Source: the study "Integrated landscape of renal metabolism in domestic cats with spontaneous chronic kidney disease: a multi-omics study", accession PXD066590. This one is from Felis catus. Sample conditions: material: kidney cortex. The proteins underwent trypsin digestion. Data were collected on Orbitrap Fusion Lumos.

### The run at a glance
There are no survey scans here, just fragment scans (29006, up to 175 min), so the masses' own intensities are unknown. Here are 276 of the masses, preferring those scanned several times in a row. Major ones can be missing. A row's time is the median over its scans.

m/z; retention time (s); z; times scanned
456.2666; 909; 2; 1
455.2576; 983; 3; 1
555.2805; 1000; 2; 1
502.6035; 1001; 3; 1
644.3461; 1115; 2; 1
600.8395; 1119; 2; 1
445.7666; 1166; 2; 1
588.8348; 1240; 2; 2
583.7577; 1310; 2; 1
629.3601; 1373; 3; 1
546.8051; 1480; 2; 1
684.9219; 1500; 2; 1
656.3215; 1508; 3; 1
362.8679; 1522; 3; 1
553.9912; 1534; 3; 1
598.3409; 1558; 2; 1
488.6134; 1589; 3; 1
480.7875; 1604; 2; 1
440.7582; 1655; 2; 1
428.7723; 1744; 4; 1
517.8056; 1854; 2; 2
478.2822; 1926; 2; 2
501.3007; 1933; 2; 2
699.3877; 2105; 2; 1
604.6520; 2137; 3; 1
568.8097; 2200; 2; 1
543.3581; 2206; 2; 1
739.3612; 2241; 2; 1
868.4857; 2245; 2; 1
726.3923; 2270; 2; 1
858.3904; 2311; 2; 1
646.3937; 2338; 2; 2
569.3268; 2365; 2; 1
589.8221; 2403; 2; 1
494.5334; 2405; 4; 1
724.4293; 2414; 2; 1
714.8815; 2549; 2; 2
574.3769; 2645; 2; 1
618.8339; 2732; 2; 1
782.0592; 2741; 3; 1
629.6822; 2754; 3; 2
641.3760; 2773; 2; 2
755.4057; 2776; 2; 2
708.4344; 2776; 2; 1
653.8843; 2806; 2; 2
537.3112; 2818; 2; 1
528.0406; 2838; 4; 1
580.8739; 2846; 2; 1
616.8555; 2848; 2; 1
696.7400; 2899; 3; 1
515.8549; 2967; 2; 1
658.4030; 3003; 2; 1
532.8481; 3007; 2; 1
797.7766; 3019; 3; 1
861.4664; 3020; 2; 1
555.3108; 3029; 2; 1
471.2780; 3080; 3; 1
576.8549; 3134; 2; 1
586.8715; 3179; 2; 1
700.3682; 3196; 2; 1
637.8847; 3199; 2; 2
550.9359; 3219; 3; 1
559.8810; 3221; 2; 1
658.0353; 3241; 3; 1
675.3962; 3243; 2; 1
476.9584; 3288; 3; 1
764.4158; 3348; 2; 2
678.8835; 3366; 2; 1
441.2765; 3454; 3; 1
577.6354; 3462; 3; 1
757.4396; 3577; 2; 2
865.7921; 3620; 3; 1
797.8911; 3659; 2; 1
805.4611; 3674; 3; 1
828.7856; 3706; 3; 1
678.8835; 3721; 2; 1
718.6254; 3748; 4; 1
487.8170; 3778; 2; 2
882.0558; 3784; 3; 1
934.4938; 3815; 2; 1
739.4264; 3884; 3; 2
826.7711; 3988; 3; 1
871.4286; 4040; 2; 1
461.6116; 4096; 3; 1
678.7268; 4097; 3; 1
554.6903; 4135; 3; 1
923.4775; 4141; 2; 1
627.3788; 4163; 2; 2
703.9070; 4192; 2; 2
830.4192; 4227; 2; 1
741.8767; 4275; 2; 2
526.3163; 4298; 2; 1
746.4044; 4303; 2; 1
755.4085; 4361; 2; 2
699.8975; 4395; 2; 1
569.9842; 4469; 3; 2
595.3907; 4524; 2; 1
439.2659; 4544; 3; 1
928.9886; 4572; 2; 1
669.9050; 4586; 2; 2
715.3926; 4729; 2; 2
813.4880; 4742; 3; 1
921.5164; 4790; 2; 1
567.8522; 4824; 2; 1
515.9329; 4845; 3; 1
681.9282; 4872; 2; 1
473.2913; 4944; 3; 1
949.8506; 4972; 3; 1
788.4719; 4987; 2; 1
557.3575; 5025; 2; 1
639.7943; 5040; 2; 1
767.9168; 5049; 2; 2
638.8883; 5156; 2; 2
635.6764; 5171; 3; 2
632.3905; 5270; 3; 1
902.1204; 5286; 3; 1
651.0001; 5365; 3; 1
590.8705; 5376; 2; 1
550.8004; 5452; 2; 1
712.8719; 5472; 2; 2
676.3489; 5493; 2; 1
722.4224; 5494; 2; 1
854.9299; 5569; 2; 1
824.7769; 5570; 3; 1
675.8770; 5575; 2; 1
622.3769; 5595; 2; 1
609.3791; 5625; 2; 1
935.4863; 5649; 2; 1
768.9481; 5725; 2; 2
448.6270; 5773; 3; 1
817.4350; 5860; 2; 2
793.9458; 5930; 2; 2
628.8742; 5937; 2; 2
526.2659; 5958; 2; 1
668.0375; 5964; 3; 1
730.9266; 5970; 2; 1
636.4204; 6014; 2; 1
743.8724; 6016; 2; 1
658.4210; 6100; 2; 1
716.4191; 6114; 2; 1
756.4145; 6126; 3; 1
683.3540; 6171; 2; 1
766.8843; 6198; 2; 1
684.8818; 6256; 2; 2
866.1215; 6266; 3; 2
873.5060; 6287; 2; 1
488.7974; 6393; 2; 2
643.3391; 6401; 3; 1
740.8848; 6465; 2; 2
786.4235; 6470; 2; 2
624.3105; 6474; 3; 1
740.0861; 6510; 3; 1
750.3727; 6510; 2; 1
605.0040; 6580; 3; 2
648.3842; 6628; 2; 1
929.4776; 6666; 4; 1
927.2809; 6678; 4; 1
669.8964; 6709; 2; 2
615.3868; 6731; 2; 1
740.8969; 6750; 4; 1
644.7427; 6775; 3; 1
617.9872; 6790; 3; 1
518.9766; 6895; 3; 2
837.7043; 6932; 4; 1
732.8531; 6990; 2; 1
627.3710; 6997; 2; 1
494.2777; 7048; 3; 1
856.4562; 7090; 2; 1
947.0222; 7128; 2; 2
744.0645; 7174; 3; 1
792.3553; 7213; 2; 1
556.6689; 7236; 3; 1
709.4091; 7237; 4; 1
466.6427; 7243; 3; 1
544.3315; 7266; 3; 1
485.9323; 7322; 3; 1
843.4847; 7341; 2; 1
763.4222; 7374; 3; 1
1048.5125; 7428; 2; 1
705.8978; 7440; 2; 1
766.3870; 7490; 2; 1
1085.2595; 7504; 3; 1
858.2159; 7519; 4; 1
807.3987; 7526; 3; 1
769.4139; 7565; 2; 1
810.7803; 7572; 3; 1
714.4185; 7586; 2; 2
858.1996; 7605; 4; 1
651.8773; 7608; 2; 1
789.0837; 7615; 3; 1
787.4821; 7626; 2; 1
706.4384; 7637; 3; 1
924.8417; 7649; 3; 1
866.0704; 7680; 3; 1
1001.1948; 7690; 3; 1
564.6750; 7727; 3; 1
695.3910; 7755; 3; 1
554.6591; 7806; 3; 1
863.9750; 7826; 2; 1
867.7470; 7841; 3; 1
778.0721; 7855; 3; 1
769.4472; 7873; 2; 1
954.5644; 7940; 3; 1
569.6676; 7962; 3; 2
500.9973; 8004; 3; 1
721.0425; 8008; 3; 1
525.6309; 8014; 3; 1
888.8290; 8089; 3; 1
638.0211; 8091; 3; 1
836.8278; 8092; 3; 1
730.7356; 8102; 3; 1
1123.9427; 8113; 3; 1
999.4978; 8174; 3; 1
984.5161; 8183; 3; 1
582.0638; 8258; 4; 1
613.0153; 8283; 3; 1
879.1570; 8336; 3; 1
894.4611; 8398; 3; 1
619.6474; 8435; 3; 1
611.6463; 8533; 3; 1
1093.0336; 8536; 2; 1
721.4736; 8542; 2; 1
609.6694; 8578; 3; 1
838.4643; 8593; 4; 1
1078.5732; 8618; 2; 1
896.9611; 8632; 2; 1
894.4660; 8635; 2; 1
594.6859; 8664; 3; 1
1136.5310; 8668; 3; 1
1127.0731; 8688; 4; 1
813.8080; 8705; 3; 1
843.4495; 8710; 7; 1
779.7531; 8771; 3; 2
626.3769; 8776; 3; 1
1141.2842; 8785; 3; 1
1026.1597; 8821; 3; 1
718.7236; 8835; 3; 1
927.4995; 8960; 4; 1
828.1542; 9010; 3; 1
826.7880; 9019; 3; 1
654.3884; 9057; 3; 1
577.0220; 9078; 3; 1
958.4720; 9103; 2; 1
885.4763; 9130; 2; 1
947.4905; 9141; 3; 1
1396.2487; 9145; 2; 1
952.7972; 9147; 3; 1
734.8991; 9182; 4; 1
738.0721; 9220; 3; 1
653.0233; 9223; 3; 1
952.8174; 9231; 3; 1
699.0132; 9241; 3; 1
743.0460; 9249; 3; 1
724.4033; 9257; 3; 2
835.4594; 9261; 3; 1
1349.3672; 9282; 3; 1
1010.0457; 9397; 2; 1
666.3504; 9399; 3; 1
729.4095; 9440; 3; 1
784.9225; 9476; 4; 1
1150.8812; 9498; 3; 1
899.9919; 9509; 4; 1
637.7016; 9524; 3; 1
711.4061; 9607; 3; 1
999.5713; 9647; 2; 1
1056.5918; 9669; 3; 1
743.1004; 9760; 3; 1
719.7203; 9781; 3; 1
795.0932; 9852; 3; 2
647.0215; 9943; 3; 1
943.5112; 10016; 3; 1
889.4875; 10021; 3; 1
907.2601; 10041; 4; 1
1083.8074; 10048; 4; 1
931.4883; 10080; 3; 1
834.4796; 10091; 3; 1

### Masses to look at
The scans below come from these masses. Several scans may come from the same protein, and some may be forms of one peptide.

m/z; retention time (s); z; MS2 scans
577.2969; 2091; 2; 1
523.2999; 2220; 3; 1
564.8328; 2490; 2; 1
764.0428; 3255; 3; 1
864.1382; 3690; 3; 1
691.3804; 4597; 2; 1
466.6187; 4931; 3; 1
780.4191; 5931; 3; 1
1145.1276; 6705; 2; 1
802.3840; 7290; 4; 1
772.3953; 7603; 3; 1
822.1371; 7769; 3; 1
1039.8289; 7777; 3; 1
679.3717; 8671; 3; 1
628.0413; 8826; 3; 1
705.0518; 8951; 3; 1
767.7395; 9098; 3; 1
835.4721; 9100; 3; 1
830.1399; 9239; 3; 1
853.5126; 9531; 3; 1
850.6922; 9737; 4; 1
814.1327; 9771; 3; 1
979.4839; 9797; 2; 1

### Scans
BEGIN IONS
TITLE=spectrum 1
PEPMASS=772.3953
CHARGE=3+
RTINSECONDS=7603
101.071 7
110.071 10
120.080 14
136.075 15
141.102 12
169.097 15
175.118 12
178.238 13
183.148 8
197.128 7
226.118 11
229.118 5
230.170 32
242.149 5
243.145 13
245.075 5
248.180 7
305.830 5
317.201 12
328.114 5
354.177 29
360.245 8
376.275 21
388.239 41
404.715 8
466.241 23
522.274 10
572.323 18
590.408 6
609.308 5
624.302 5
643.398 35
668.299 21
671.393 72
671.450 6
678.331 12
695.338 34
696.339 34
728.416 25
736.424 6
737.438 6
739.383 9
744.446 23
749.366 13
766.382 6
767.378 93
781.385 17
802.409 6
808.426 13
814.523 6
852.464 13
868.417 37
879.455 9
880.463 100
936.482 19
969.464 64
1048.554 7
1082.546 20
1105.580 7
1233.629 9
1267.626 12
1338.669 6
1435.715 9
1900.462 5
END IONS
Annotation:
- y1, 175.118
- y4, 466.241
- y6, 668.299
- y7, 781.385
- y8, 868.417
- y9, 969.464
- y10, 1082.546
- y12, 1267.626
- y13, 1338.669
- y14, 1435.715
- b2, 522.274
- b3, 609.308
- b4, 696.339
- b5, 767.378
- b6, 880.463
- b8, 1048.554
- b9, 1105.580
- b10, 1233.629
- b4-H2O, 678.331
- b5-H2O, 749.366
- a5, 739.383
- a6, 852.464
- internal-PA-CO, 141.102
- internal-PA, 169.097
- internal-PAG, 226.118
- internal-QL, 242.149
- internal-PAGQ, 354.177
- Imm-Q, 101.071
- Imm-Y, 136.075
- tag ion, 230.170
Best candidate: (+229.16)-YESSALPAGQLTSLSDYAGR (firm)
From: Histidine kinase/HSP90-like ATPase domain-containing protein (TRAP1, A0ABI7WSF0)

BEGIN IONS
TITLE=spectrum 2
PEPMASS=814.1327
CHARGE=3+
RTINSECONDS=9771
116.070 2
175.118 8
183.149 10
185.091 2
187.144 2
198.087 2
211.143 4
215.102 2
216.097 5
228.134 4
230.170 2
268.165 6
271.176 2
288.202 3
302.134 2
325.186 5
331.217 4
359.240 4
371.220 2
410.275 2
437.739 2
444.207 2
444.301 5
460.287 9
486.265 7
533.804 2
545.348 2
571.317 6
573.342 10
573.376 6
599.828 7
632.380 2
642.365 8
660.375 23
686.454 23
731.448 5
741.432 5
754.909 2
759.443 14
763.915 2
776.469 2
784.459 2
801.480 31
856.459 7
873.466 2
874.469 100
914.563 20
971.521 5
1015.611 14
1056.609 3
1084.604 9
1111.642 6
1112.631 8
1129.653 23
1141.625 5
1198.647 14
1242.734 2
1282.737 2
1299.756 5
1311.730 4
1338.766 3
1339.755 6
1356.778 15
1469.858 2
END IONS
Annotation:
- y1, 175.118
- y2, 288.202
- y3, 359.240
- y4, 460.287
- y5, 573.376
- y6, 686.454
- y7, 801.480
- y8, 914.563
- y9, 1015.611
- y10, 1129.653
- y11, 1242.734
- y12, 1299.756
- y13, 1356.778
- y14, 1469.858
- b1, 331.217
- b2, 444.301
- b3, 573.342
- b4, 660.375
- b5, 759.443
- b6, 874.469
- b7, 971.521
- b8, 1084.604
- b9, 1141.625
- b10, 1198.647
- b11, 1311.730
- y2-NH3, 271.176
- y7-NH3, 784.459
- y10-H2O, 1111.642
- y10-NH3, 1112.631
- y12-NH3, 1282.737
- y13-H2O, 1338.766
- y13-NH3, 1339.755
- b4-H2O, 642.365
- b5-H2O, 741.432
- b6-H2O, 856.459
- a3, 545.348
- a4, 632.380
- a5, 731.448
- a8, 1056.609
- internal-PL-CO, 183.149
- internal-NT-H2O, 198.087
- internal-PL, 211.143
- internal-VD, 215.102
- internal-NT, 216.097
- internal-LN, 228.134
- internal-PLG, 268.165
- internal-SVD, 302.134
- internal-PLGG, 325.186
- internal-NTID, 444.207
- tag ion, 230.170
Best candidate: (+229.16)-TLESVDPLGGLNTIDILTAIR (firm)
From: Dynamin-1-like protein (A0ABI7Y544)

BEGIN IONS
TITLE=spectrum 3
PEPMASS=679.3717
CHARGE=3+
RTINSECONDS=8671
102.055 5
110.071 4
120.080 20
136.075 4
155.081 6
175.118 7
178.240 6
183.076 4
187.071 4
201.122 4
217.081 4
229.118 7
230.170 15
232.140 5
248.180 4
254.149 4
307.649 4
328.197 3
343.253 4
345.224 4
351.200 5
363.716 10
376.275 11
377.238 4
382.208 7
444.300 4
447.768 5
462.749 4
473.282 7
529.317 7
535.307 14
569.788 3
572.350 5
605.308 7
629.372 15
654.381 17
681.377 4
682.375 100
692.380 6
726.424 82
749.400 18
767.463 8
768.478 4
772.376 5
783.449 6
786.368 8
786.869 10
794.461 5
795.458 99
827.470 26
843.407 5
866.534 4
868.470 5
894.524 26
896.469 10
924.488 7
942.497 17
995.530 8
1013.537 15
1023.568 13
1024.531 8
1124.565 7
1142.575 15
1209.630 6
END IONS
Annotation:
- y1, 175.118
- y2, 232.140
- y3, 345.224
- y4, 473.282
- y5, 572.350
- y6, 629.372
- y7, 726.424
- y7++, 363.716
- y8, 827.470
- y9, 942.497
- y10, 1013.537
- y11, 1142.575
- b1, 377.238
- b3, 535.307
- b4, 682.375
- b5, 795.458
- b6, 894.524
- b7, 1023.568
- b9, 1209.630
- y3-NH3, 328.197
- y9-H2O, 924.488
- y9-H2O++, 462.749
- y10-H2O, 995.530
- y11-H2O, 1124.565
- a4, 654.381
- a5, 767.463
- a6, 866.534
- internal-PG, 155.081
- internal-AD, 187.071
- internal-VE-CO, 201.122
- internal-DT, 217.081
- internal-VE, 229.118
- internal-PGV, 254.149
- internal-PGVQ, 382.208
- Imm-E, 102.055
- Imm-F, 120.080
- tag ion, 230.170
Best candidate: (+229.16)-FTGFIVEADTPGVQIGR (firm)
From: Medium-chain specific acyl-CoA dehydrogenase, mitochondrial (ALDH1A3, A0ABI7Y1A1)

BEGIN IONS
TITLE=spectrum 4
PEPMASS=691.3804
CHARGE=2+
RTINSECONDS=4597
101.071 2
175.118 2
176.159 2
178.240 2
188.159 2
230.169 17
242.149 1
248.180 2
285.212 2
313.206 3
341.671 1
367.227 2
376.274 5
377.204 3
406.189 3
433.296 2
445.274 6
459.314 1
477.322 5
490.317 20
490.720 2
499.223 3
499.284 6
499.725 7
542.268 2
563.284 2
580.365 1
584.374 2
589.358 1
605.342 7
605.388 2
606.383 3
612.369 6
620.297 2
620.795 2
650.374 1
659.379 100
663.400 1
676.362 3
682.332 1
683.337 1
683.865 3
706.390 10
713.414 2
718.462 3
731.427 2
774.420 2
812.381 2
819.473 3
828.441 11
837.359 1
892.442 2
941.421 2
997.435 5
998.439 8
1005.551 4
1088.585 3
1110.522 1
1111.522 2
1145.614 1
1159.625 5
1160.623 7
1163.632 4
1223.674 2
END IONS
Annotation:
- y1, 376.274
- y2, 433.296
- y3, 490.317
- y4, 605.342
- y5, 706.390
- y6, 819.473
- y7, 1005.551
- b1, 377.204
- b2, 563.284
- b3, 676.362
- b5, 892.442
- b2-CH4SO, 499.284
- b3-CH4SO, 612.369
- b4-CH4SO, 713.414
- b5-CH4SO, 828.441
- prec-CH4SO++, 659.379
- tag ion, 230.169
Best candidate: (+229.16)-M(+15.99)WITN(+0.98)GGK(+229.16) (firm)
From: Medium-chain specific acyl-CoA dehydrogenase, mitochondrial (ALDH1A3, A0ABI7Y1A1)

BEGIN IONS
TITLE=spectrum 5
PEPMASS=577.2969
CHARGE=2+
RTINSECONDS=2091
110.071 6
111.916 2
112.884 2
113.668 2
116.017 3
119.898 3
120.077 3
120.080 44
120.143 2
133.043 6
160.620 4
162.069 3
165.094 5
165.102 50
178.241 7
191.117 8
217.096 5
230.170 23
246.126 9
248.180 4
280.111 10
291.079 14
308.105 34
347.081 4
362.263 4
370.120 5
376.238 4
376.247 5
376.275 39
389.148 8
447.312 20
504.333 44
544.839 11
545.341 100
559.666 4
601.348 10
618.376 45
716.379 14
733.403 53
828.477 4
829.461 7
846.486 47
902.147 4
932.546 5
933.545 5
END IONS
Annotation:
- y1, 376.275
- y2, 504.333
- y4, 618.376
- b3, 389.148
- y4-NH3, 601.348
- Imm-F, 120.080
- tag ion, 230.170
Best candidate: (+42.01)-M(+15.99)AQFGGQK(+229.16) (firm)
From: SAP domain-containing protein (CCAR1, A0ABI7XTY3)

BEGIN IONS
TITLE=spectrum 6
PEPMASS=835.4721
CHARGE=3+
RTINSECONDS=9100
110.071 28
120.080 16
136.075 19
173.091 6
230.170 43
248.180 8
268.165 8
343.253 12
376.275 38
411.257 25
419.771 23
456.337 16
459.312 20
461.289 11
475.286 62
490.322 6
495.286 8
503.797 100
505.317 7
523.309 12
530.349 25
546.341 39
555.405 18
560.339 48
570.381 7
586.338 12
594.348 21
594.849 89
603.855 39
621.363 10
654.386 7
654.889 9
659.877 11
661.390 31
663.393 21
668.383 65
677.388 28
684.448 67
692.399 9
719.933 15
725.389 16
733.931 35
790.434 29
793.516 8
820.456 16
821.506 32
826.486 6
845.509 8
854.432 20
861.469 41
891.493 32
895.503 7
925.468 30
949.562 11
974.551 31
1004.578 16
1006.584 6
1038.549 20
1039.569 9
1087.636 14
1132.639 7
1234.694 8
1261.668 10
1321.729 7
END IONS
Annotation:
- y1, 376.275
- y2, 523.309
- y3, 594.348
- y4, 725.389
- y5, 854.432
- y6, 925.468
- y7, 1038.549
- b1, 343.253
- b2, 456.337
- b3, 555.405
- b4, 684.448
- b5, 821.506
- b5++, 411.257
- b6, 949.562
- b6++, 475.286
- b7, 1006.584
- b7++, 503.797
- b8++, 560.339
- b9++, 603.855
- b10++, 677.388
- b11++, 733.931
- y2-CH4SO, 459.312
- y3-CH4SO, 530.349
- y4-CH4SO, 661.390
- y5-CH4SO, 790.434
- y6-CH4SO, 861.469
- y7-CH4SO, 974.551
- y8-CH4SO, 1087.636
- y10-CH4SO, 1321.729
- b7-NH3++, 495.286
- b9-H2O++, 594.849
- b10-H2O++, 668.383
- a5, 793.516
- Imm-H, 110.071
- Imm-F, 120.080
- tag ion, 230.170
Best candidate: (+229.16)-LLVEHQGISFLLAEMAM(+15.99)K(+229.16) (firm)
From: Medium-chain specific acyl-CoA dehydrogenase, mitochondrial (ALDH1A3, A0ABI7Y1A1)

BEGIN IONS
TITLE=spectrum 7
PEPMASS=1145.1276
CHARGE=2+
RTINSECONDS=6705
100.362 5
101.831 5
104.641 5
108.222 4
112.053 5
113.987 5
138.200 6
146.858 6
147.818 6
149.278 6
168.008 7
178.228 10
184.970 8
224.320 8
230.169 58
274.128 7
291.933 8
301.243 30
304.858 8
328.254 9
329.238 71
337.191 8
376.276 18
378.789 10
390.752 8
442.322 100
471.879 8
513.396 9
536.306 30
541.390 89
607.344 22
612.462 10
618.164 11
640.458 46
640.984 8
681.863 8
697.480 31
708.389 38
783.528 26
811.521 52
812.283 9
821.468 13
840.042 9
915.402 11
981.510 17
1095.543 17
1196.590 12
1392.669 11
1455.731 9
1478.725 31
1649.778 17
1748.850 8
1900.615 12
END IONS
Annotation:
- y1, 376.276
- y2, 536.306
- y3, 607.344
- y4, 708.389
- y5, 821.468
- y6, 981.510
- y7, 1095.543
- y8, 1196.590
- y11, 1478.725
- y13, 1649.778
- y14, 1748.850
- b1, 329.238
- b2, 442.322
- b3, 541.390
- b4, 640.458
- b5, 697.480
- b6, 811.521
- a1, 301.243
- a3, 513.396
- a4, 612.462
- a6, 783.528
- tag ion, 230.169
Best candidate: (+229.16)-VIVVGNPANTNC(+57.02)LTAC(+57.02)K(+229.16) (firm)
From: Malate dehydrogenase, cytoplasmic (MDH1, Q7YRU4)

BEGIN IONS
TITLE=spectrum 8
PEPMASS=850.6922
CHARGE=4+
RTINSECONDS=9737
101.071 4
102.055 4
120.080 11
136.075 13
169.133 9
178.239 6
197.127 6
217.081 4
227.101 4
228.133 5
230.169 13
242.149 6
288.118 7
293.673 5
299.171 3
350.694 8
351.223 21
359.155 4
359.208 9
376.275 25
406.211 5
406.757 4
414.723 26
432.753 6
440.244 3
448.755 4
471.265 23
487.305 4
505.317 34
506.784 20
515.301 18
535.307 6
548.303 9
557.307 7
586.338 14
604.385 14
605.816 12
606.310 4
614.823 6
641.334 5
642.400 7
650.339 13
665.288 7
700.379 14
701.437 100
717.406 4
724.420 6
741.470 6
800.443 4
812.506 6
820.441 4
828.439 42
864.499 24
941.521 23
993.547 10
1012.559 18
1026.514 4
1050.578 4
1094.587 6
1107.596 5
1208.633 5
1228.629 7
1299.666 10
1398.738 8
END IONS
Annotation:
- y1, 376.275
- y2, 505.317
- y3, 604.385
- y4, 701.437
- y4++, 351.223
- y5, 864.499
- y5++, 432.753
- y6, 993.547
- y7, 1094.587
- y8, 1208.633
- b3, 515.301
- b4, 586.338
- b5, 700.379
- b6, 828.439
- b7, 941.521
- b8, 1012.559
- b10, 1228.629
- b11, 1299.666
- b12, 1398.738
- a3, 487.305
- a6, 800.443
- internal-PV-CO, 169.133
- internal-PV, 197.127
- internal-TD, 217.081
- internal-VQ, 228.133
- internal-QL, 242.149
- internal-ATD, 288.118
- internal-AVQ, 299.171
- internal-ATDA, 359.155
- Imm-Q, 101.071
- Imm-E, 102.055
- Imm-F, 120.080
- Imm-Y, 136.075
- tag ion, 230.169
Best candidate: (+229.16)-ADVANQLATDAVQIFGGSGFNTEYPVEK(+229.16) (firm)
From: Medium-chain specific acyl-CoA dehydrogenase, mitochondrial (ALDH1A3, A0ABI7Y1A1)

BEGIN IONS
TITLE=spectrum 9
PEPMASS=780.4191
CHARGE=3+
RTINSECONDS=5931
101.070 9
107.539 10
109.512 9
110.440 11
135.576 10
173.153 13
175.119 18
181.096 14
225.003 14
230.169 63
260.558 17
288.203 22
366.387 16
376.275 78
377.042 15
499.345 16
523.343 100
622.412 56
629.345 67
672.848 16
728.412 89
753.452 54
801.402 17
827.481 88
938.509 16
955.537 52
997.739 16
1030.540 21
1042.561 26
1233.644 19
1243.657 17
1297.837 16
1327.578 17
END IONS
Annotation:
- y1, 376.275
- y2, 523.343
- y3, 622.412
- y4, 753.452
- b4, 629.345
- b5, 728.412
- b6, 827.481
- b7, 955.537
- b8, 1042.561
- b7-NH3, 938.509
- Imm-Q, 101.070
- tag ion, 230.169
Best candidate: (+229.16)-VNGEVVQSSNTNQMVFK(+229.16) (firm)
From: Fumarylacetoacetase-like C-terminal domain-containing protein (FAHD2A, A0ABI7Y0I2)

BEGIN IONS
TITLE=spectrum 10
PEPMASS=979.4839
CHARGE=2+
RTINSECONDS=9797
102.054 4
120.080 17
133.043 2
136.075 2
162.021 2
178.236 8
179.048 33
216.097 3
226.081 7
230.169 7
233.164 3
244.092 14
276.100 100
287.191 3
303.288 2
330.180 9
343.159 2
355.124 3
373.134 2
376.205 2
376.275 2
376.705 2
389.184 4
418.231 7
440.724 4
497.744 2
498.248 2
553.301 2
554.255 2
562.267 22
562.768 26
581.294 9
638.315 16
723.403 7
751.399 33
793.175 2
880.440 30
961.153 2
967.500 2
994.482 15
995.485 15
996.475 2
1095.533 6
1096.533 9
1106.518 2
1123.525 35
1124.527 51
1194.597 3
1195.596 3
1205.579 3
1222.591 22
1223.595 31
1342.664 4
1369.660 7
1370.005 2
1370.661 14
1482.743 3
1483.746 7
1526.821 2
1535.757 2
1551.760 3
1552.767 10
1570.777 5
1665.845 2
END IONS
Annotation:
- y1, 179.048
- y2, 276.100
- y3, 389.184
- b1, 287.191
- b2, 418.231
- b3, 581.294
- b4, 638.315
- b5, 751.399
- b6, 880.440
- b7, 994.482
- b8, 1123.525
- b9, 1222.591
- b10, 1369.660
- b11, 1482.743
- b12-H2O, 1551.760
- b13-NH3, 1665.845
- a3, 553.301
- a5, 723.403
- a8, 1095.533
- a9, 1194.597
- internal-EN-CO, 216.097
- internal-EN-H2O, 226.081
- internal-EN, 244.092
- internal-NEV, 343.159
- internal-ENE-H2O, 355.124
- internal-ENE, 373.134
- Imm-E, 102.054
- Imm-F, 120.080
- Imm-C(cam), 133.043
- Imm-Y, 136.075
- tag ion, 230.169
- b7 13C, 995.485
- a9 13C, 1195.596
- b9 13C, 1223.595
Best candidate: (+229.16)-GMYGIENEVFLSLPC(+57.02) (firm)
From: L-lactate dehydrogenase (LDHB, A0ABI7YQD8)

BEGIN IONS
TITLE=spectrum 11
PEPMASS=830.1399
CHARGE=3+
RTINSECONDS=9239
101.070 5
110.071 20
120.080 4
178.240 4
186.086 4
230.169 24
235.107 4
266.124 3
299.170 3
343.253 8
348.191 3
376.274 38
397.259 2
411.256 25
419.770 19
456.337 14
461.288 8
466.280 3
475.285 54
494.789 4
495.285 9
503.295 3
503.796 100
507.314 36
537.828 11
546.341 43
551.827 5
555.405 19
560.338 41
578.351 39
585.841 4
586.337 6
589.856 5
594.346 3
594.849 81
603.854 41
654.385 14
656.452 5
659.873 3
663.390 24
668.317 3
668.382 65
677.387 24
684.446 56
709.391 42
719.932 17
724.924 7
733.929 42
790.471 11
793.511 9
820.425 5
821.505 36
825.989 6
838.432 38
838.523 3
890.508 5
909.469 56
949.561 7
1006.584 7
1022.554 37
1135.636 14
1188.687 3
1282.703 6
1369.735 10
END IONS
Against scan 6, the neutral mass is about 16.00 Da lighter. Recurring here: that scan's b6++, b7, b7++, b8++, b9++, b10++, b11++ and y1. Moved by the same mass: that scan's y2 to 507.314, y3 to 578.351, y4 to 709.391, y5 to 838.432, y6 to 909.469.
Annotation:
- y1, 376.274
- y2, 507.314
- y3, 578.351
- y4, 709.391
- y5, 838.432
- y6, 909.469
- y7, 1022.554
- y8, 1135.636
- y9, 1282.703
- y10, 1369.735
- b1, 343.253
- b2, 456.337
- b3, 555.405
- b4, 684.446
- b5, 821.505
- b5++, 411.256
- b6, 949.561
- b6++, 475.285
- b7, 1006.584
- b7++, 503.796
- b8++, 560.338
- b9++, 603.854
- b10++, 677.387
- b11++, 733.929
- b12++, 790.471
- b13++, 825.989
- b14++, 890.508
- y5-H2O, 820.425
- b6-H2O++, 466.280
- b7-H2O++, 494.789
- b7-NH3++, 495.285
- b8-NH3++, 551.827
- b9-H2O, 1188.687
- b9-H2O++, 594.849
- b10-H2O++, 668.382
- b11-H2O++, 724.924
- a4, 656.452
- a5, 793.511
- internal-QG, 186.086
- internal-SF, 235.107
- internal-HQ, 266.124
- internal-QGI, 299.170
- internal-ISF, 348.191
- Imm-Q, 101.070
- Imm-H, 110.071
- Imm-F, 120.080
- tag ion, 230.169
Best candidate: (+229.16)-LLVEHQGISFLLAEMAMK(+229.16) (firm)
From: Medium-chain specific acyl-CoA dehydrogenase, mitochondrial (ALDH1A3, A0ABI7Y1A1)

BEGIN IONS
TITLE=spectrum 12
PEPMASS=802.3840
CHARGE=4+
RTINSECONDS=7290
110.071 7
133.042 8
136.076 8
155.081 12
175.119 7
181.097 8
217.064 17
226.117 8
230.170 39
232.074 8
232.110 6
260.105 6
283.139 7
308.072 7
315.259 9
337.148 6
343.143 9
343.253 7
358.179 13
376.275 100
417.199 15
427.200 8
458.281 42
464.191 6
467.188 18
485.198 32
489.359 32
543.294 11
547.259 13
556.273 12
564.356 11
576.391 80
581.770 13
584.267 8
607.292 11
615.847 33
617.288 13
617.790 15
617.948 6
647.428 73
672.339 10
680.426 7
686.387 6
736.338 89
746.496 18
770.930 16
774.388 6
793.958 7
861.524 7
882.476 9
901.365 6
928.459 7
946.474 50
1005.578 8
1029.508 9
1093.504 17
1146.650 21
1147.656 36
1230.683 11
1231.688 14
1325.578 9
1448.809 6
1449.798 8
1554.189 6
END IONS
Annotation:
- y1, 376.275
- y2, 489.359
- y3, 576.391
- y4, 647.428
- y5, 746.496
- y6, 861.524
- y8, 1005.578
- y11, 1230.683
- y11++, 615.847
- b3, 607.292
- b4, 736.338
- b6, 946.474
- b7, 1093.504
- b3-CH4SO, 543.294
- b4-CH4SO, 672.339
- b6-CH4SO, 882.476
- b6-H2O, 928.459
- b7-CH4SO, 1029.508
- internal-PG, 155.081
- internal-PGA, 226.117
- internal-C(+57.02)A, 232.074
- internal-C(+57.02)V-CO, 232.110
- internal-C(+57.02)V, 260.105
- internal-PGAG, 283.139
- internal-M(+15.99)C(+57.02), 308.072
- internal-PLM(+15.99), 358.179
- internal-PGAGSD, 485.198
- Imm-C(cam), 133.042
- Imm-Y, 136.076
- tag ion, 230.170
- y11 13C, 1231.688
Best candidate: (+229.16)-M(+15.99)TEEPLM(+15.99)C(+57.02)AYC(+57.02)VTEPGAGSDVASIK(+229.16) (firm)
From: Medium-chain specific acyl-CoA dehydrogenase, mitochondrial (ALDH1A3, A0ABI7Y1A1)

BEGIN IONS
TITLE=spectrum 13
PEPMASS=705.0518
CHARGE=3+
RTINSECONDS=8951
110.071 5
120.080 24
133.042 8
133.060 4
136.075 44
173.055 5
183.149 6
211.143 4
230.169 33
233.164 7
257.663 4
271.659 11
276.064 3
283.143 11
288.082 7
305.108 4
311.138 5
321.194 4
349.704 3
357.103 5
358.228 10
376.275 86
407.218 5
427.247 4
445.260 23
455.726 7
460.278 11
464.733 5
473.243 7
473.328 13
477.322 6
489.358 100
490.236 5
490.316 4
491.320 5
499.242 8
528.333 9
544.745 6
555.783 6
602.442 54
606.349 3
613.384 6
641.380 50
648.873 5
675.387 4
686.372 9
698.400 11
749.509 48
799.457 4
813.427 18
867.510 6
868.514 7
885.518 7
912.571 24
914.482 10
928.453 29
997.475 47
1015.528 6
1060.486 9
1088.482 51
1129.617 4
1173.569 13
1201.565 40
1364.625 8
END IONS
Annotation:
- y1, 376.275
- y2, 489.358
- y3, 602.442
- y4, 749.509
- y5, 912.571
- b1, 358.228
- b2, 445.260
- b4, 641.380
- b5, 698.400
- b6, 813.427
- b7, 928.453
- b8, 1088.482
- b9, 1201.565
- b10, 1364.625
- b2-H2O, 427.247
- a4, 613.384
- a8, 1060.486
- a9, 1173.569
- internal-GD, 173.055
- internal-DC(+57.02), 276.064
- internal-YF-CO, 283.143
- internal-GDD, 288.082
- internal-YF, 311.138
- Imm-F, 120.080
- Imm-C(cam), 133.042
- Imm-Y, 136.075
- tag ion, 230.169
Best candidate: (+229.16)-QSPVGDDC(+57.02)LYFLLK(+229.16) (firm)
From: Nicotinamide N-methyltransferase (NNMT, A0ABI7ZDY4)

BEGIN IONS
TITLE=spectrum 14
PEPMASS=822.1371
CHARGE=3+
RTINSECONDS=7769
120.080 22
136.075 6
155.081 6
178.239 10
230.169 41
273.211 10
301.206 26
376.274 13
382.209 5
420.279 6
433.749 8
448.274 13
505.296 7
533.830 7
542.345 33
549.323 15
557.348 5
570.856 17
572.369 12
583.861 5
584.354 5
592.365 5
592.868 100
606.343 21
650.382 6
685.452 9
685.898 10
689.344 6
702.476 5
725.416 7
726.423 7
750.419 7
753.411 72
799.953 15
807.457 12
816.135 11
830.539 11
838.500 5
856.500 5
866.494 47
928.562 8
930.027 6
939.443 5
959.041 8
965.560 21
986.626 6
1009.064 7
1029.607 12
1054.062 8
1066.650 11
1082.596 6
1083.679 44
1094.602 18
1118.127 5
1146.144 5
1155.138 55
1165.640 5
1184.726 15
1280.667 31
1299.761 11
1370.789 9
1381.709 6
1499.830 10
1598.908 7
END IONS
Annotation:
- y1, 376.274
- y4, 702.476
- y5, 830.539
- y7, 986.626
- y8, 1083.679
- y8++, 542.345
- y9, 1184.726
- y9++, 592.868
- y10, 1299.761
- y10++, 650.382
- y11, 1370.789
- y11++, 685.898
- y12, 1499.830
- y12++, 750.419
- y13, 1598.908
- y13++, 799.953
- y14++, 856.500
- y15++, 930.027
- y17++, 1009.064
- y18++, 1082.596
- b1, 301.206
- b2, 448.274
- b3, 549.323
- b4, 606.343
- b5, 753.411
- b6, 866.494
- b7, 965.560
- b8, 1094.602
- b9, 1165.640
- b10, 1280.667
- b11, 1381.709
- y3-NH3, 572.369
- y4-NH3, 685.452
- y8-NH3, 1066.650
- y8-NH3++, 533.830
- y9-H2O++, 583.861
- y9-NH3++, 584.354
- a1, 273.211
- a2, 420.279
- a5, 725.416
- a6, 838.500
- prec-H2O+++, 816.135
- internal-PG, 155.081
- internal-PGVQ, 382.209
- Imm-F, 120.080
- tag ion, 230.169
Best candidate: (+229.16)-AFTGFIVEADTPGVQIGRK(+229.16) (firm)
From: Medium-chain specific acyl-CoA dehydrogenase, mitochondrial (ALDH1A3, A0ABI7Y1A1)

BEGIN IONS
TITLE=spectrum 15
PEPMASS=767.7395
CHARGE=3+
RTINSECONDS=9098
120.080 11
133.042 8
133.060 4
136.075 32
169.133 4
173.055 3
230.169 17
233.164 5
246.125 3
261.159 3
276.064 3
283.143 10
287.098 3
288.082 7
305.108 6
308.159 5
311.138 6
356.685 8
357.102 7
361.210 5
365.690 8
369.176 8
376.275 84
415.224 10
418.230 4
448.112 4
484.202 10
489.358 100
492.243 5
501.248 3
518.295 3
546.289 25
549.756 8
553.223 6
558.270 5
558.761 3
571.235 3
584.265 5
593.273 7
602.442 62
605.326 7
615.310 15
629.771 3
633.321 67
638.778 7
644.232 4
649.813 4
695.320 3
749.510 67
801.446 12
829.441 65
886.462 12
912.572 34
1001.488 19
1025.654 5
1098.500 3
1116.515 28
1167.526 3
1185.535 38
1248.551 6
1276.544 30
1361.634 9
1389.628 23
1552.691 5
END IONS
Against scan 13, this peptide measures about 188.06 Da heavier. Recurring here: that scan's y1, y2, y3, y4 and y5. Moved by the same mass: that scan's b1 to 546.289 (b3 here), b2 to 633.321 (b4 here), b4 to 829.441 (b6 here), b5 to 886.462 (b7 here), b6 to 1001.488 (b8 here).
Annotation:
- y1, 376.275
- y2, 489.358
- y3, 602.442
- y4, 749.510
- y5, 912.572
- y6, 1025.654
- b1, 361.210
- b2, 418.230
- b3, 546.289
- b4, 633.321
- b6, 829.441
- b7, 886.462
- b8, 1001.488
- b9, 1116.515
- b10, 1276.544
- b11, 1389.628
- b12, 1552.691
- b4-H2O, 615.310
- b9-H2O, 1098.500
- a3, 518.295
- a4, 605.326
- a6, 801.446
- a10, 1248.551
- a11, 1361.634
- internal-GD, 173.055
- internal-FL-CO, 233.164
- internal-FL, 261.159
- internal-DC(+57.02), 276.064
- internal-YF-CO, 283.143
- internal-GDD, 288.082
- internal-YF, 311.138
- internal-PVGD, 369.176
- internal-GDDC(+57.02), 448.112
- internal-PVGDD, 484.202
- internal-PVGDDC(+57.02), 644.232
- Imm-F, 120.080
- Imm-C(cam), 133.042
- Imm-Y, 136.075
- tag ion, 230.169
Best candidate: (+229.16)-MGQSPVGDDC(+57.02)LYFLLK(+229.16) (firm)
From: Nicotinamide N-methyltransferase (NNMT, A0ABI7ZDY4)

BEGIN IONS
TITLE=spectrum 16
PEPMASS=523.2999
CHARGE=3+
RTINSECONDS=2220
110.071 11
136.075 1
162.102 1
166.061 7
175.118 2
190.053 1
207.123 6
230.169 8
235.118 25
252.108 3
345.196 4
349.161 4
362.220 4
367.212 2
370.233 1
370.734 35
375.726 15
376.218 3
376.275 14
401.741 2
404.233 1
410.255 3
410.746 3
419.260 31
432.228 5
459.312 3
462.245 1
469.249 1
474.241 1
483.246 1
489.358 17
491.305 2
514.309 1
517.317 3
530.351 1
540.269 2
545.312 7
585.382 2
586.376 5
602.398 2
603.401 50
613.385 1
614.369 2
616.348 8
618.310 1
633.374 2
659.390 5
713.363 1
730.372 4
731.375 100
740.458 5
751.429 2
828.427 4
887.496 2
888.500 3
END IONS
Annotation:
- y1, 376.275
- y2, 489.358
- y3, 603.401
- y4, 740.458
- y4++, 370.734
- y5++, 419.260
- b1, 345.196
- b2, 432.228
- b3, 545.312
- b4, 616.348
- b5, 731.375
- b6, 828.427
- b7++, 483.246
- b8++, 540.269
- y3-NH3, 586.376
- y4-NH3++, 362.220
- y5-NH3++, 410.746
- b5-H2O, 713.363
- b7-H2O++, 474.241
- a2, 404.233
- a3, 517.317
- internal-PH-CO, 207.123
- internal-PH, 235.118
- internal-HN, 252.108
- internal-PHN, 349.161
- internal-PHNL, 462.245
- Imm-H, 110.071
- tag ion, 230.169
Best candidate: (+229.16)-DSIADPHNLK(+229.16) (firm)
From: Fumarylacetoacetase-like C-terminal domain-containing protein (FAHD2A, A0ABI7Y0I2)

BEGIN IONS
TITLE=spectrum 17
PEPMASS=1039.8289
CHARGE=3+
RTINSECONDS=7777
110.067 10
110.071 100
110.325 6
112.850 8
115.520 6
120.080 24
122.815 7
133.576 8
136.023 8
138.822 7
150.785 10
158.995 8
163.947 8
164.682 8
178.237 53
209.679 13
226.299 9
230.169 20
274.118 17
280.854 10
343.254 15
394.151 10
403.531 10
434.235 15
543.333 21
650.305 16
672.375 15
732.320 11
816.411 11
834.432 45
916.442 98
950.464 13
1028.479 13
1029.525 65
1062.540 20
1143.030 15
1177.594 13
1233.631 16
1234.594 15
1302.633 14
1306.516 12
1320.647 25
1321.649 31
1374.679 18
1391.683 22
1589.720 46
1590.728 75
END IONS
Annotation:
- y4, 434.235
- y6, 650.305
- y8, 834.432
- y10, 1062.540
- y12, 1234.594
- y15, 1589.720
- b1, 343.254
- b3, 543.333
- b4, 672.375
- b6, 916.442
- b7, 1029.525
- b9, 1233.631
- b10, 1320.647
- b11, 1391.683
- b17++, 1028.479
- y8-H2O, 816.411
- b10-H2O, 1302.633
- Imm-H, 110.071
- Imm-F, 120.080
- tag ion, 230.169
- b10 13C, 1321.649
- y15 13C, 1590.728
Best candidate: (+229.16)-LAEEEDLFGSAHPEEGDLDLASESTAR (firm)
From: Scaffold attachment factor B2 (SAFB2, A0ABI7ZP83)

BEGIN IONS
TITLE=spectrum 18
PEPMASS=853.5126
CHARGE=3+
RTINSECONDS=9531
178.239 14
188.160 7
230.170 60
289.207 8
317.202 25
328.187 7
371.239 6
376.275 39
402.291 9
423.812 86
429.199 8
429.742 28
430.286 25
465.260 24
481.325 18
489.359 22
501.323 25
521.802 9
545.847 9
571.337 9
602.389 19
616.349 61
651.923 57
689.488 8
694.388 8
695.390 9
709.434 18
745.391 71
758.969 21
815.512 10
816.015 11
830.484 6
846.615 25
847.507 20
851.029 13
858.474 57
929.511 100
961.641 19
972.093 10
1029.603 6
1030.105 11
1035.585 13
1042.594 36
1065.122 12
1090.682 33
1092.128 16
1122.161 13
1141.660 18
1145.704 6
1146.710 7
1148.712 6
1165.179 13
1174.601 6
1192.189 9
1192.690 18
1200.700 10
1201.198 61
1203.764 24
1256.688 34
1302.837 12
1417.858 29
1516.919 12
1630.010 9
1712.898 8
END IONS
Annotation:
- y1, 376.275
- y2, 489.359
- y3, 846.615
- y3++, 423.812
- y4, 961.641
- y4++, 481.325
- y5, 1090.682
- y5++, 545.847
- y6, 1203.764
- y6++, 602.389
- y7, 1302.837
- y7++, 651.923
- y8, 1417.858
- y8++, 709.434
- y9, 1516.919
- y9++, 758.969
- y10, 1630.010
- y10++, 815.512
- y11++, 851.029
- y13++, 972.093
- y14++, 1029.603
- y15++, 1065.122
- b1, 317.202
- b2, 430.286
- b3, 501.323
- b4, 616.349
- b5, 745.391
- b6, 858.474
- b7, 929.511
- b8, 1042.594
- b9, 1141.660
- b10, 1256.688
- b14, 1712.898
- b15++, 1035.585
- b16++, 1092.128
- a1, 289.207
- a2, 402.291
- a6, 830.484
- prec-H2O+++, 847.507
- internal-LVD, 328.187
- internal-LADE, 429.199
- tag ion, 230.170
- y10++ 13C, 816.015
- y14++ 13C, 1030.105
Best candidate: (+229.16)-SLADELALVDVLEDK(+229.16)LK(+229.16) (firm)
From: L-lactate dehydrogenase (LDHB, A0ABI7YQD8)

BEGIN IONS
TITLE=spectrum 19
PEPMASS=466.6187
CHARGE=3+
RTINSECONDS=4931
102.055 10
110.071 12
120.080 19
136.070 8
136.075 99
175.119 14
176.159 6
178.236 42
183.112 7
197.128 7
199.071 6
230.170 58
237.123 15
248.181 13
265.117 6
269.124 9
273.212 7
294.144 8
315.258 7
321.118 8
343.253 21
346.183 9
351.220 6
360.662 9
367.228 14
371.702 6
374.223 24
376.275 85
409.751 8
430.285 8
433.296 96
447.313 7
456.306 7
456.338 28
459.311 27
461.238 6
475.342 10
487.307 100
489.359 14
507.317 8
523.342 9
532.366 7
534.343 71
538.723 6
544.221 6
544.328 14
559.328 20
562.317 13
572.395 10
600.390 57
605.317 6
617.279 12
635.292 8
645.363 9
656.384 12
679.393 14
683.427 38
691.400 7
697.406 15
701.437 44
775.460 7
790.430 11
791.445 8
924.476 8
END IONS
Annotation: -
Best candidate: unassigned

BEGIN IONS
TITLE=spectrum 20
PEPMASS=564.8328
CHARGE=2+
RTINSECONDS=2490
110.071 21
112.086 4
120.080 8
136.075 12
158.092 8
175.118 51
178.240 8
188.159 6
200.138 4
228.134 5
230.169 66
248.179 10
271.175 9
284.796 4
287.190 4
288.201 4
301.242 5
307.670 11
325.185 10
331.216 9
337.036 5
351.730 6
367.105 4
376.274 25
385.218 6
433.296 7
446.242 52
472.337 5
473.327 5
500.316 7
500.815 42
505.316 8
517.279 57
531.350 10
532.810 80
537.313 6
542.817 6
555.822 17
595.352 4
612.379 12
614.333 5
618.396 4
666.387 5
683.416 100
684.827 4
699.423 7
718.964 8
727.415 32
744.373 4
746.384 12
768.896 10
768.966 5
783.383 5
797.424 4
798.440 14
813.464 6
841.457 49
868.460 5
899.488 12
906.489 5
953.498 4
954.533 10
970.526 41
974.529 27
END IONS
Annotation:
- y1, 175.118
- y2, 288.201
- y5, 612.379
- y6, 683.416
- y7, 798.440
- b1, 331.216
- b2, 446.242
- b3, 517.279
- b4, 614.333
- b5, 727.415
- b6, 841.457
- b7, 954.533
- y1-NH3, 158.092
- y2-NH3, 271.175
- y3-NH3, 385.218
- y5-NH3, 595.352
- y6-NH3, 666.387
- a5, 699.423
- a6, 813.464
- prec-H2O++, 555.822
- internal-LN-CO, 200.138
- internal-LN, 228.134
- internal-PLN, 325.185
- Imm-R-NH3, 112.086
- tag ion, 230.169
Best candidate: (+229.16)-TDAPLNIR (firm)
From: Histidine kinase/HSP90-like ATPase domain-containing protein (TRAP1, A0ABI7WSF0)

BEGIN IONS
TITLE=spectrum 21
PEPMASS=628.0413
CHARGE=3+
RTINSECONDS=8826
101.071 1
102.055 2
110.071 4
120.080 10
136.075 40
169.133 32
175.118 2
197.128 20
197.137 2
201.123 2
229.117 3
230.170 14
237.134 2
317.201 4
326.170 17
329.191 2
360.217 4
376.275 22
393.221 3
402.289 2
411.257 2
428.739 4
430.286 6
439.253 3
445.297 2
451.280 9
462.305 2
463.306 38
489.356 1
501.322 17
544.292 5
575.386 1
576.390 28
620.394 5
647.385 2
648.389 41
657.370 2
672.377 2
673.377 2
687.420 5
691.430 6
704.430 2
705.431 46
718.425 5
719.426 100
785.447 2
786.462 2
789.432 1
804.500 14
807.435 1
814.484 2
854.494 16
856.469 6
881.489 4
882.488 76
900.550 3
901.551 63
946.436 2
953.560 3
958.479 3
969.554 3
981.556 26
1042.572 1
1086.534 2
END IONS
Annotation:
- y1, 376.275
- y2, 463.306
- y3, 576.390
- y4, 705.431
- y5, 804.500
- y6, 901.551
- y6++, 451.280
- b1, 317.201
- b2, 430.286
- b3, 501.322
- b4, 648.389
- b5, 719.426
- b6, 882.488
- b7, 981.556
- y2-H2O, 445.297
- y4-H2O, 687.420
- a2, 402.289
- a4, 620.394
- a5, 691.430
- a6, 854.494
- a7, 953.560
- internal-VP-CO, 169.133
- internal-VP, 197.128
- internal-LS, 201.123
- internal-VE, 229.117
- internal-PVE, 326.170
- internal-PVEL, 439.253
- Imm-E, 102.055
- Imm-F, 120.080
- Imm-Y, 136.075
- tag ion, 230.170
Best candidate: (+229.16)-SLAFAYVPVELSK(+229.16) (firm)
From: Dimethylglycine dehydrogenase (DMGDH, A0ABI7YBQ1)

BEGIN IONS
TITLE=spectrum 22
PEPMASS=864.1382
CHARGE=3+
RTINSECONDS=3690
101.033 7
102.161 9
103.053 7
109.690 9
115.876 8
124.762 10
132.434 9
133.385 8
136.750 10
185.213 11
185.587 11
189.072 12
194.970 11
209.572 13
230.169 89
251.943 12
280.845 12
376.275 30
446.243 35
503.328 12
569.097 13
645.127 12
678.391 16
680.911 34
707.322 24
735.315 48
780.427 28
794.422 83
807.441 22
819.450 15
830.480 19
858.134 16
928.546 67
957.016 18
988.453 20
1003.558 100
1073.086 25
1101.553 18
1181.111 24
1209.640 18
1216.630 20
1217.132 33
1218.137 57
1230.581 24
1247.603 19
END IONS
Annotation:
- y1, 376.275
- y4, 678.391
- y5, 807.441
- y7, 1003.558
- y8++, 680.911
- y11++, 830.480
- y13++, 928.546
- y15++, 1073.086
- b2, 446.243
- b4, 735.315
- b7, 988.453
- b8, 1101.553
- b9, 1230.581
- b10++, 794.422
- b13++, 957.016
- a4, 707.322
- prec-H2O+++, 858.134
- tag ion, 230.169
Best candidate: (+229.16)-TDC(+57.02)EPVGLEK(+229.16)PVEQSSK(+229.16) (firm)
From: Scaffold attachment factor B2 (SAFB2, A0ABI7ZP83)

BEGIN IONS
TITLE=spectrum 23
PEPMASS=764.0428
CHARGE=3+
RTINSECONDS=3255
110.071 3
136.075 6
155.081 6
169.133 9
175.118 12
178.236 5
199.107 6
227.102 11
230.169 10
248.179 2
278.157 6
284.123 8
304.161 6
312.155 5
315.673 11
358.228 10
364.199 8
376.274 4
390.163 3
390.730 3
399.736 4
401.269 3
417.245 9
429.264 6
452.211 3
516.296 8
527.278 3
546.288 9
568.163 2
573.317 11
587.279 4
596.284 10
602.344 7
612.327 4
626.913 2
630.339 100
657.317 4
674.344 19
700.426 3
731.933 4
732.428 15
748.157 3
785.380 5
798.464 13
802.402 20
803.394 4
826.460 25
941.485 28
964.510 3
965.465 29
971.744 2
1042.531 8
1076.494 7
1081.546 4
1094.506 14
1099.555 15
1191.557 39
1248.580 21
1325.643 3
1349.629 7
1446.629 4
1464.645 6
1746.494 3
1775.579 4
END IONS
Annotation:
- y1, 175.118
- y2, 304.161
- y3, 417.245
- y4, 546.288
- y5, 674.344
- y6, 802.402
- y7, 965.465
- y8, 1094.506
- y9, 1191.557
- y9++, 596.284
- y10, 1248.580
- y11, 1349.629
- y12, 1464.645
- b1, 358.228
- b2, 429.264
- b3, 516.296
- b4, 573.317
- b5, 630.339
- b7, 826.460
- b8, 941.485
- b9, 1042.531
- b10, 1099.555
- b12, 1325.643
- y5-NH3, 657.317
- y6-NH3, 785.380
- y8-H2O, 1076.494
- y9-H2O++, 587.279
- b5-H2O, 612.327
- b10-H2O, 1081.546
- a2, 401.269
- a5, 602.344
- a7, 798.464
- internal-GP, 155.081
- internal-PE-CO, 199.107
- internal-PE, 227.102
- internal-GPE, 284.123
- internal-PVD, 312.155
- internal-PEY, 390.163
- Imm-Y, 136.075
- tag ion, 230.169
Best candidate: (+229.16)-QASGGPVDTGPEYQQELER (firm)
From: ATP synthase peripheral stalk subunit F6, mitochondrial (ATP5PF, A0ABI7YEX0)

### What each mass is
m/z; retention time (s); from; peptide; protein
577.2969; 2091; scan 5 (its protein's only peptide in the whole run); (+42.01)-M(+15.99)AQFGGQK(+229.16); CCAR1 (rests on one peptide)
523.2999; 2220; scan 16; (+229.16)-DSIADPHNLK(+229.16); FAHD2A
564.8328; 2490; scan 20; (+229.16)-TDAPLNIR; TRAP1
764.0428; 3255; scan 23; (+229.16)-QASGGPVDTGPEYQQELER; ATP5PF
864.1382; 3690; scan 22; (+229.16)-TDC(+57.02)EPVGLEK(+229.16)PVEQSSK(+229.16); SAFB2
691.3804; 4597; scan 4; (+229.16)-M(+15.99)WITN(+0.98)GGK(+229.16); ALDH1A3
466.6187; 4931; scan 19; not assigned; -
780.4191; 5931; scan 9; (+229.16)-VNGEVVQSSNTNQMVFK(+229.16); FAHD2A
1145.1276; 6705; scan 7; (+229.16)-VIVVGNPANTNC(+57.02)LTAC(+57.02)K(+229.16); MDH1
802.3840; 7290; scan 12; (+229.16)-M(+15.99)TEEPLM(+15.99)C(+57.02)AYC(+57.02)VTEPGAGSDVASIK(+229.16); ALDH1A3
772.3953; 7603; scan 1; (+229.16)-YESSALPAGQLTSLSDYAGR; TRAP1
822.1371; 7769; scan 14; (+229.16)-AFTGFIVEADTPGVQIGRK(+229.16); ALDH1A3
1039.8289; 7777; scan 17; (+229.16)-LAEEEDLFGSAHPEEGDLDLASESTAR; SAFB2
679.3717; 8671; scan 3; (+229.16)-FTGFIVEADTPGVQIGR; ALDH1A3
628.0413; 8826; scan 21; (+229.16)-SLAFAYVPVELSK(+229.16); DMGDH
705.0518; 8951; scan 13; (+229.16)-QSPVGDDC(+57.02)LYFLLK(+229.16); NNMT
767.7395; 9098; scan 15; (+229.16)-MGQSPVGDDC(+57.02)LYFLLK(+229.16); NNMT
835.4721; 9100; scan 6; (+229.16)-LLVEHQGISFLLAEMAM(+15.99)K(+229.16); ALDH1A3
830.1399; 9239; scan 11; (+229.16)-LLVEHQGISFLLAEMAMK(+229.16); ALDH1A3
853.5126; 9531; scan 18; (+229.16)-SLADELALVDVLEDK(+229.16)LK(+229.16); LDHB
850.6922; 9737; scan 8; (+229.16)-ADVANQLATDAVQIFGGSGFNTEYPVEK(+229.16); ALDH1A3
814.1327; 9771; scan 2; (+229.16)-TLESVDPLGGLNTIDILTAIR; Dynamin-1-like protein (A0ABI7Y544)
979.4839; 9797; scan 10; (+229.16)-GMYGIENEVFLSLPC(+57.02); LDHB

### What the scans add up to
- Scans 1 and 20: 2 peptides of Histidine kinase/HSP90-like ATPase domain-containing protein (TRAP1, A0ABI7WSF0). These scans cover residues 347-354 and 484-503 of its 718 residues.
- Scans 3, 4, 6, 8, 11, 12 and 14: 6 peptides of Medium-chain specific acyl-CoA dehydrogenase, mitochondrial (ALDH1A3, A0ABI7Y1A1). These scans cover residues 209-233, 250-257, 278-296, 372-389 and 422-449 of its 481 residues.
- Scans 9 and 16: 2 peptides of Fumarylacetoacetase-like C-terminal domain-containing protein (FAHD2A, A0ABI7Y0I2). These scans cover residues 229-238 and 243-259 of its 318 residues.
- Scans 10 and 18: 2 peptides of L-lactate dehydrogenase (LDHB, A0ABI7YQD8). These scans cover residues 61-77 and 297-311 of its 351 residues.
- Scans 13 and 15: 2 peptides of Nicotinamide N-methyltransferase (NNMT, A0ABI7ZDY4). These scans cover residues 27-42 of its 263 residues.
- Scans 17 and 22: 2 peptides of Scaffold attachment factor B2 (SAFB2, A0ABI7ZP83). These scans cover residues 356-382 and 409-425 of its 1048 residues.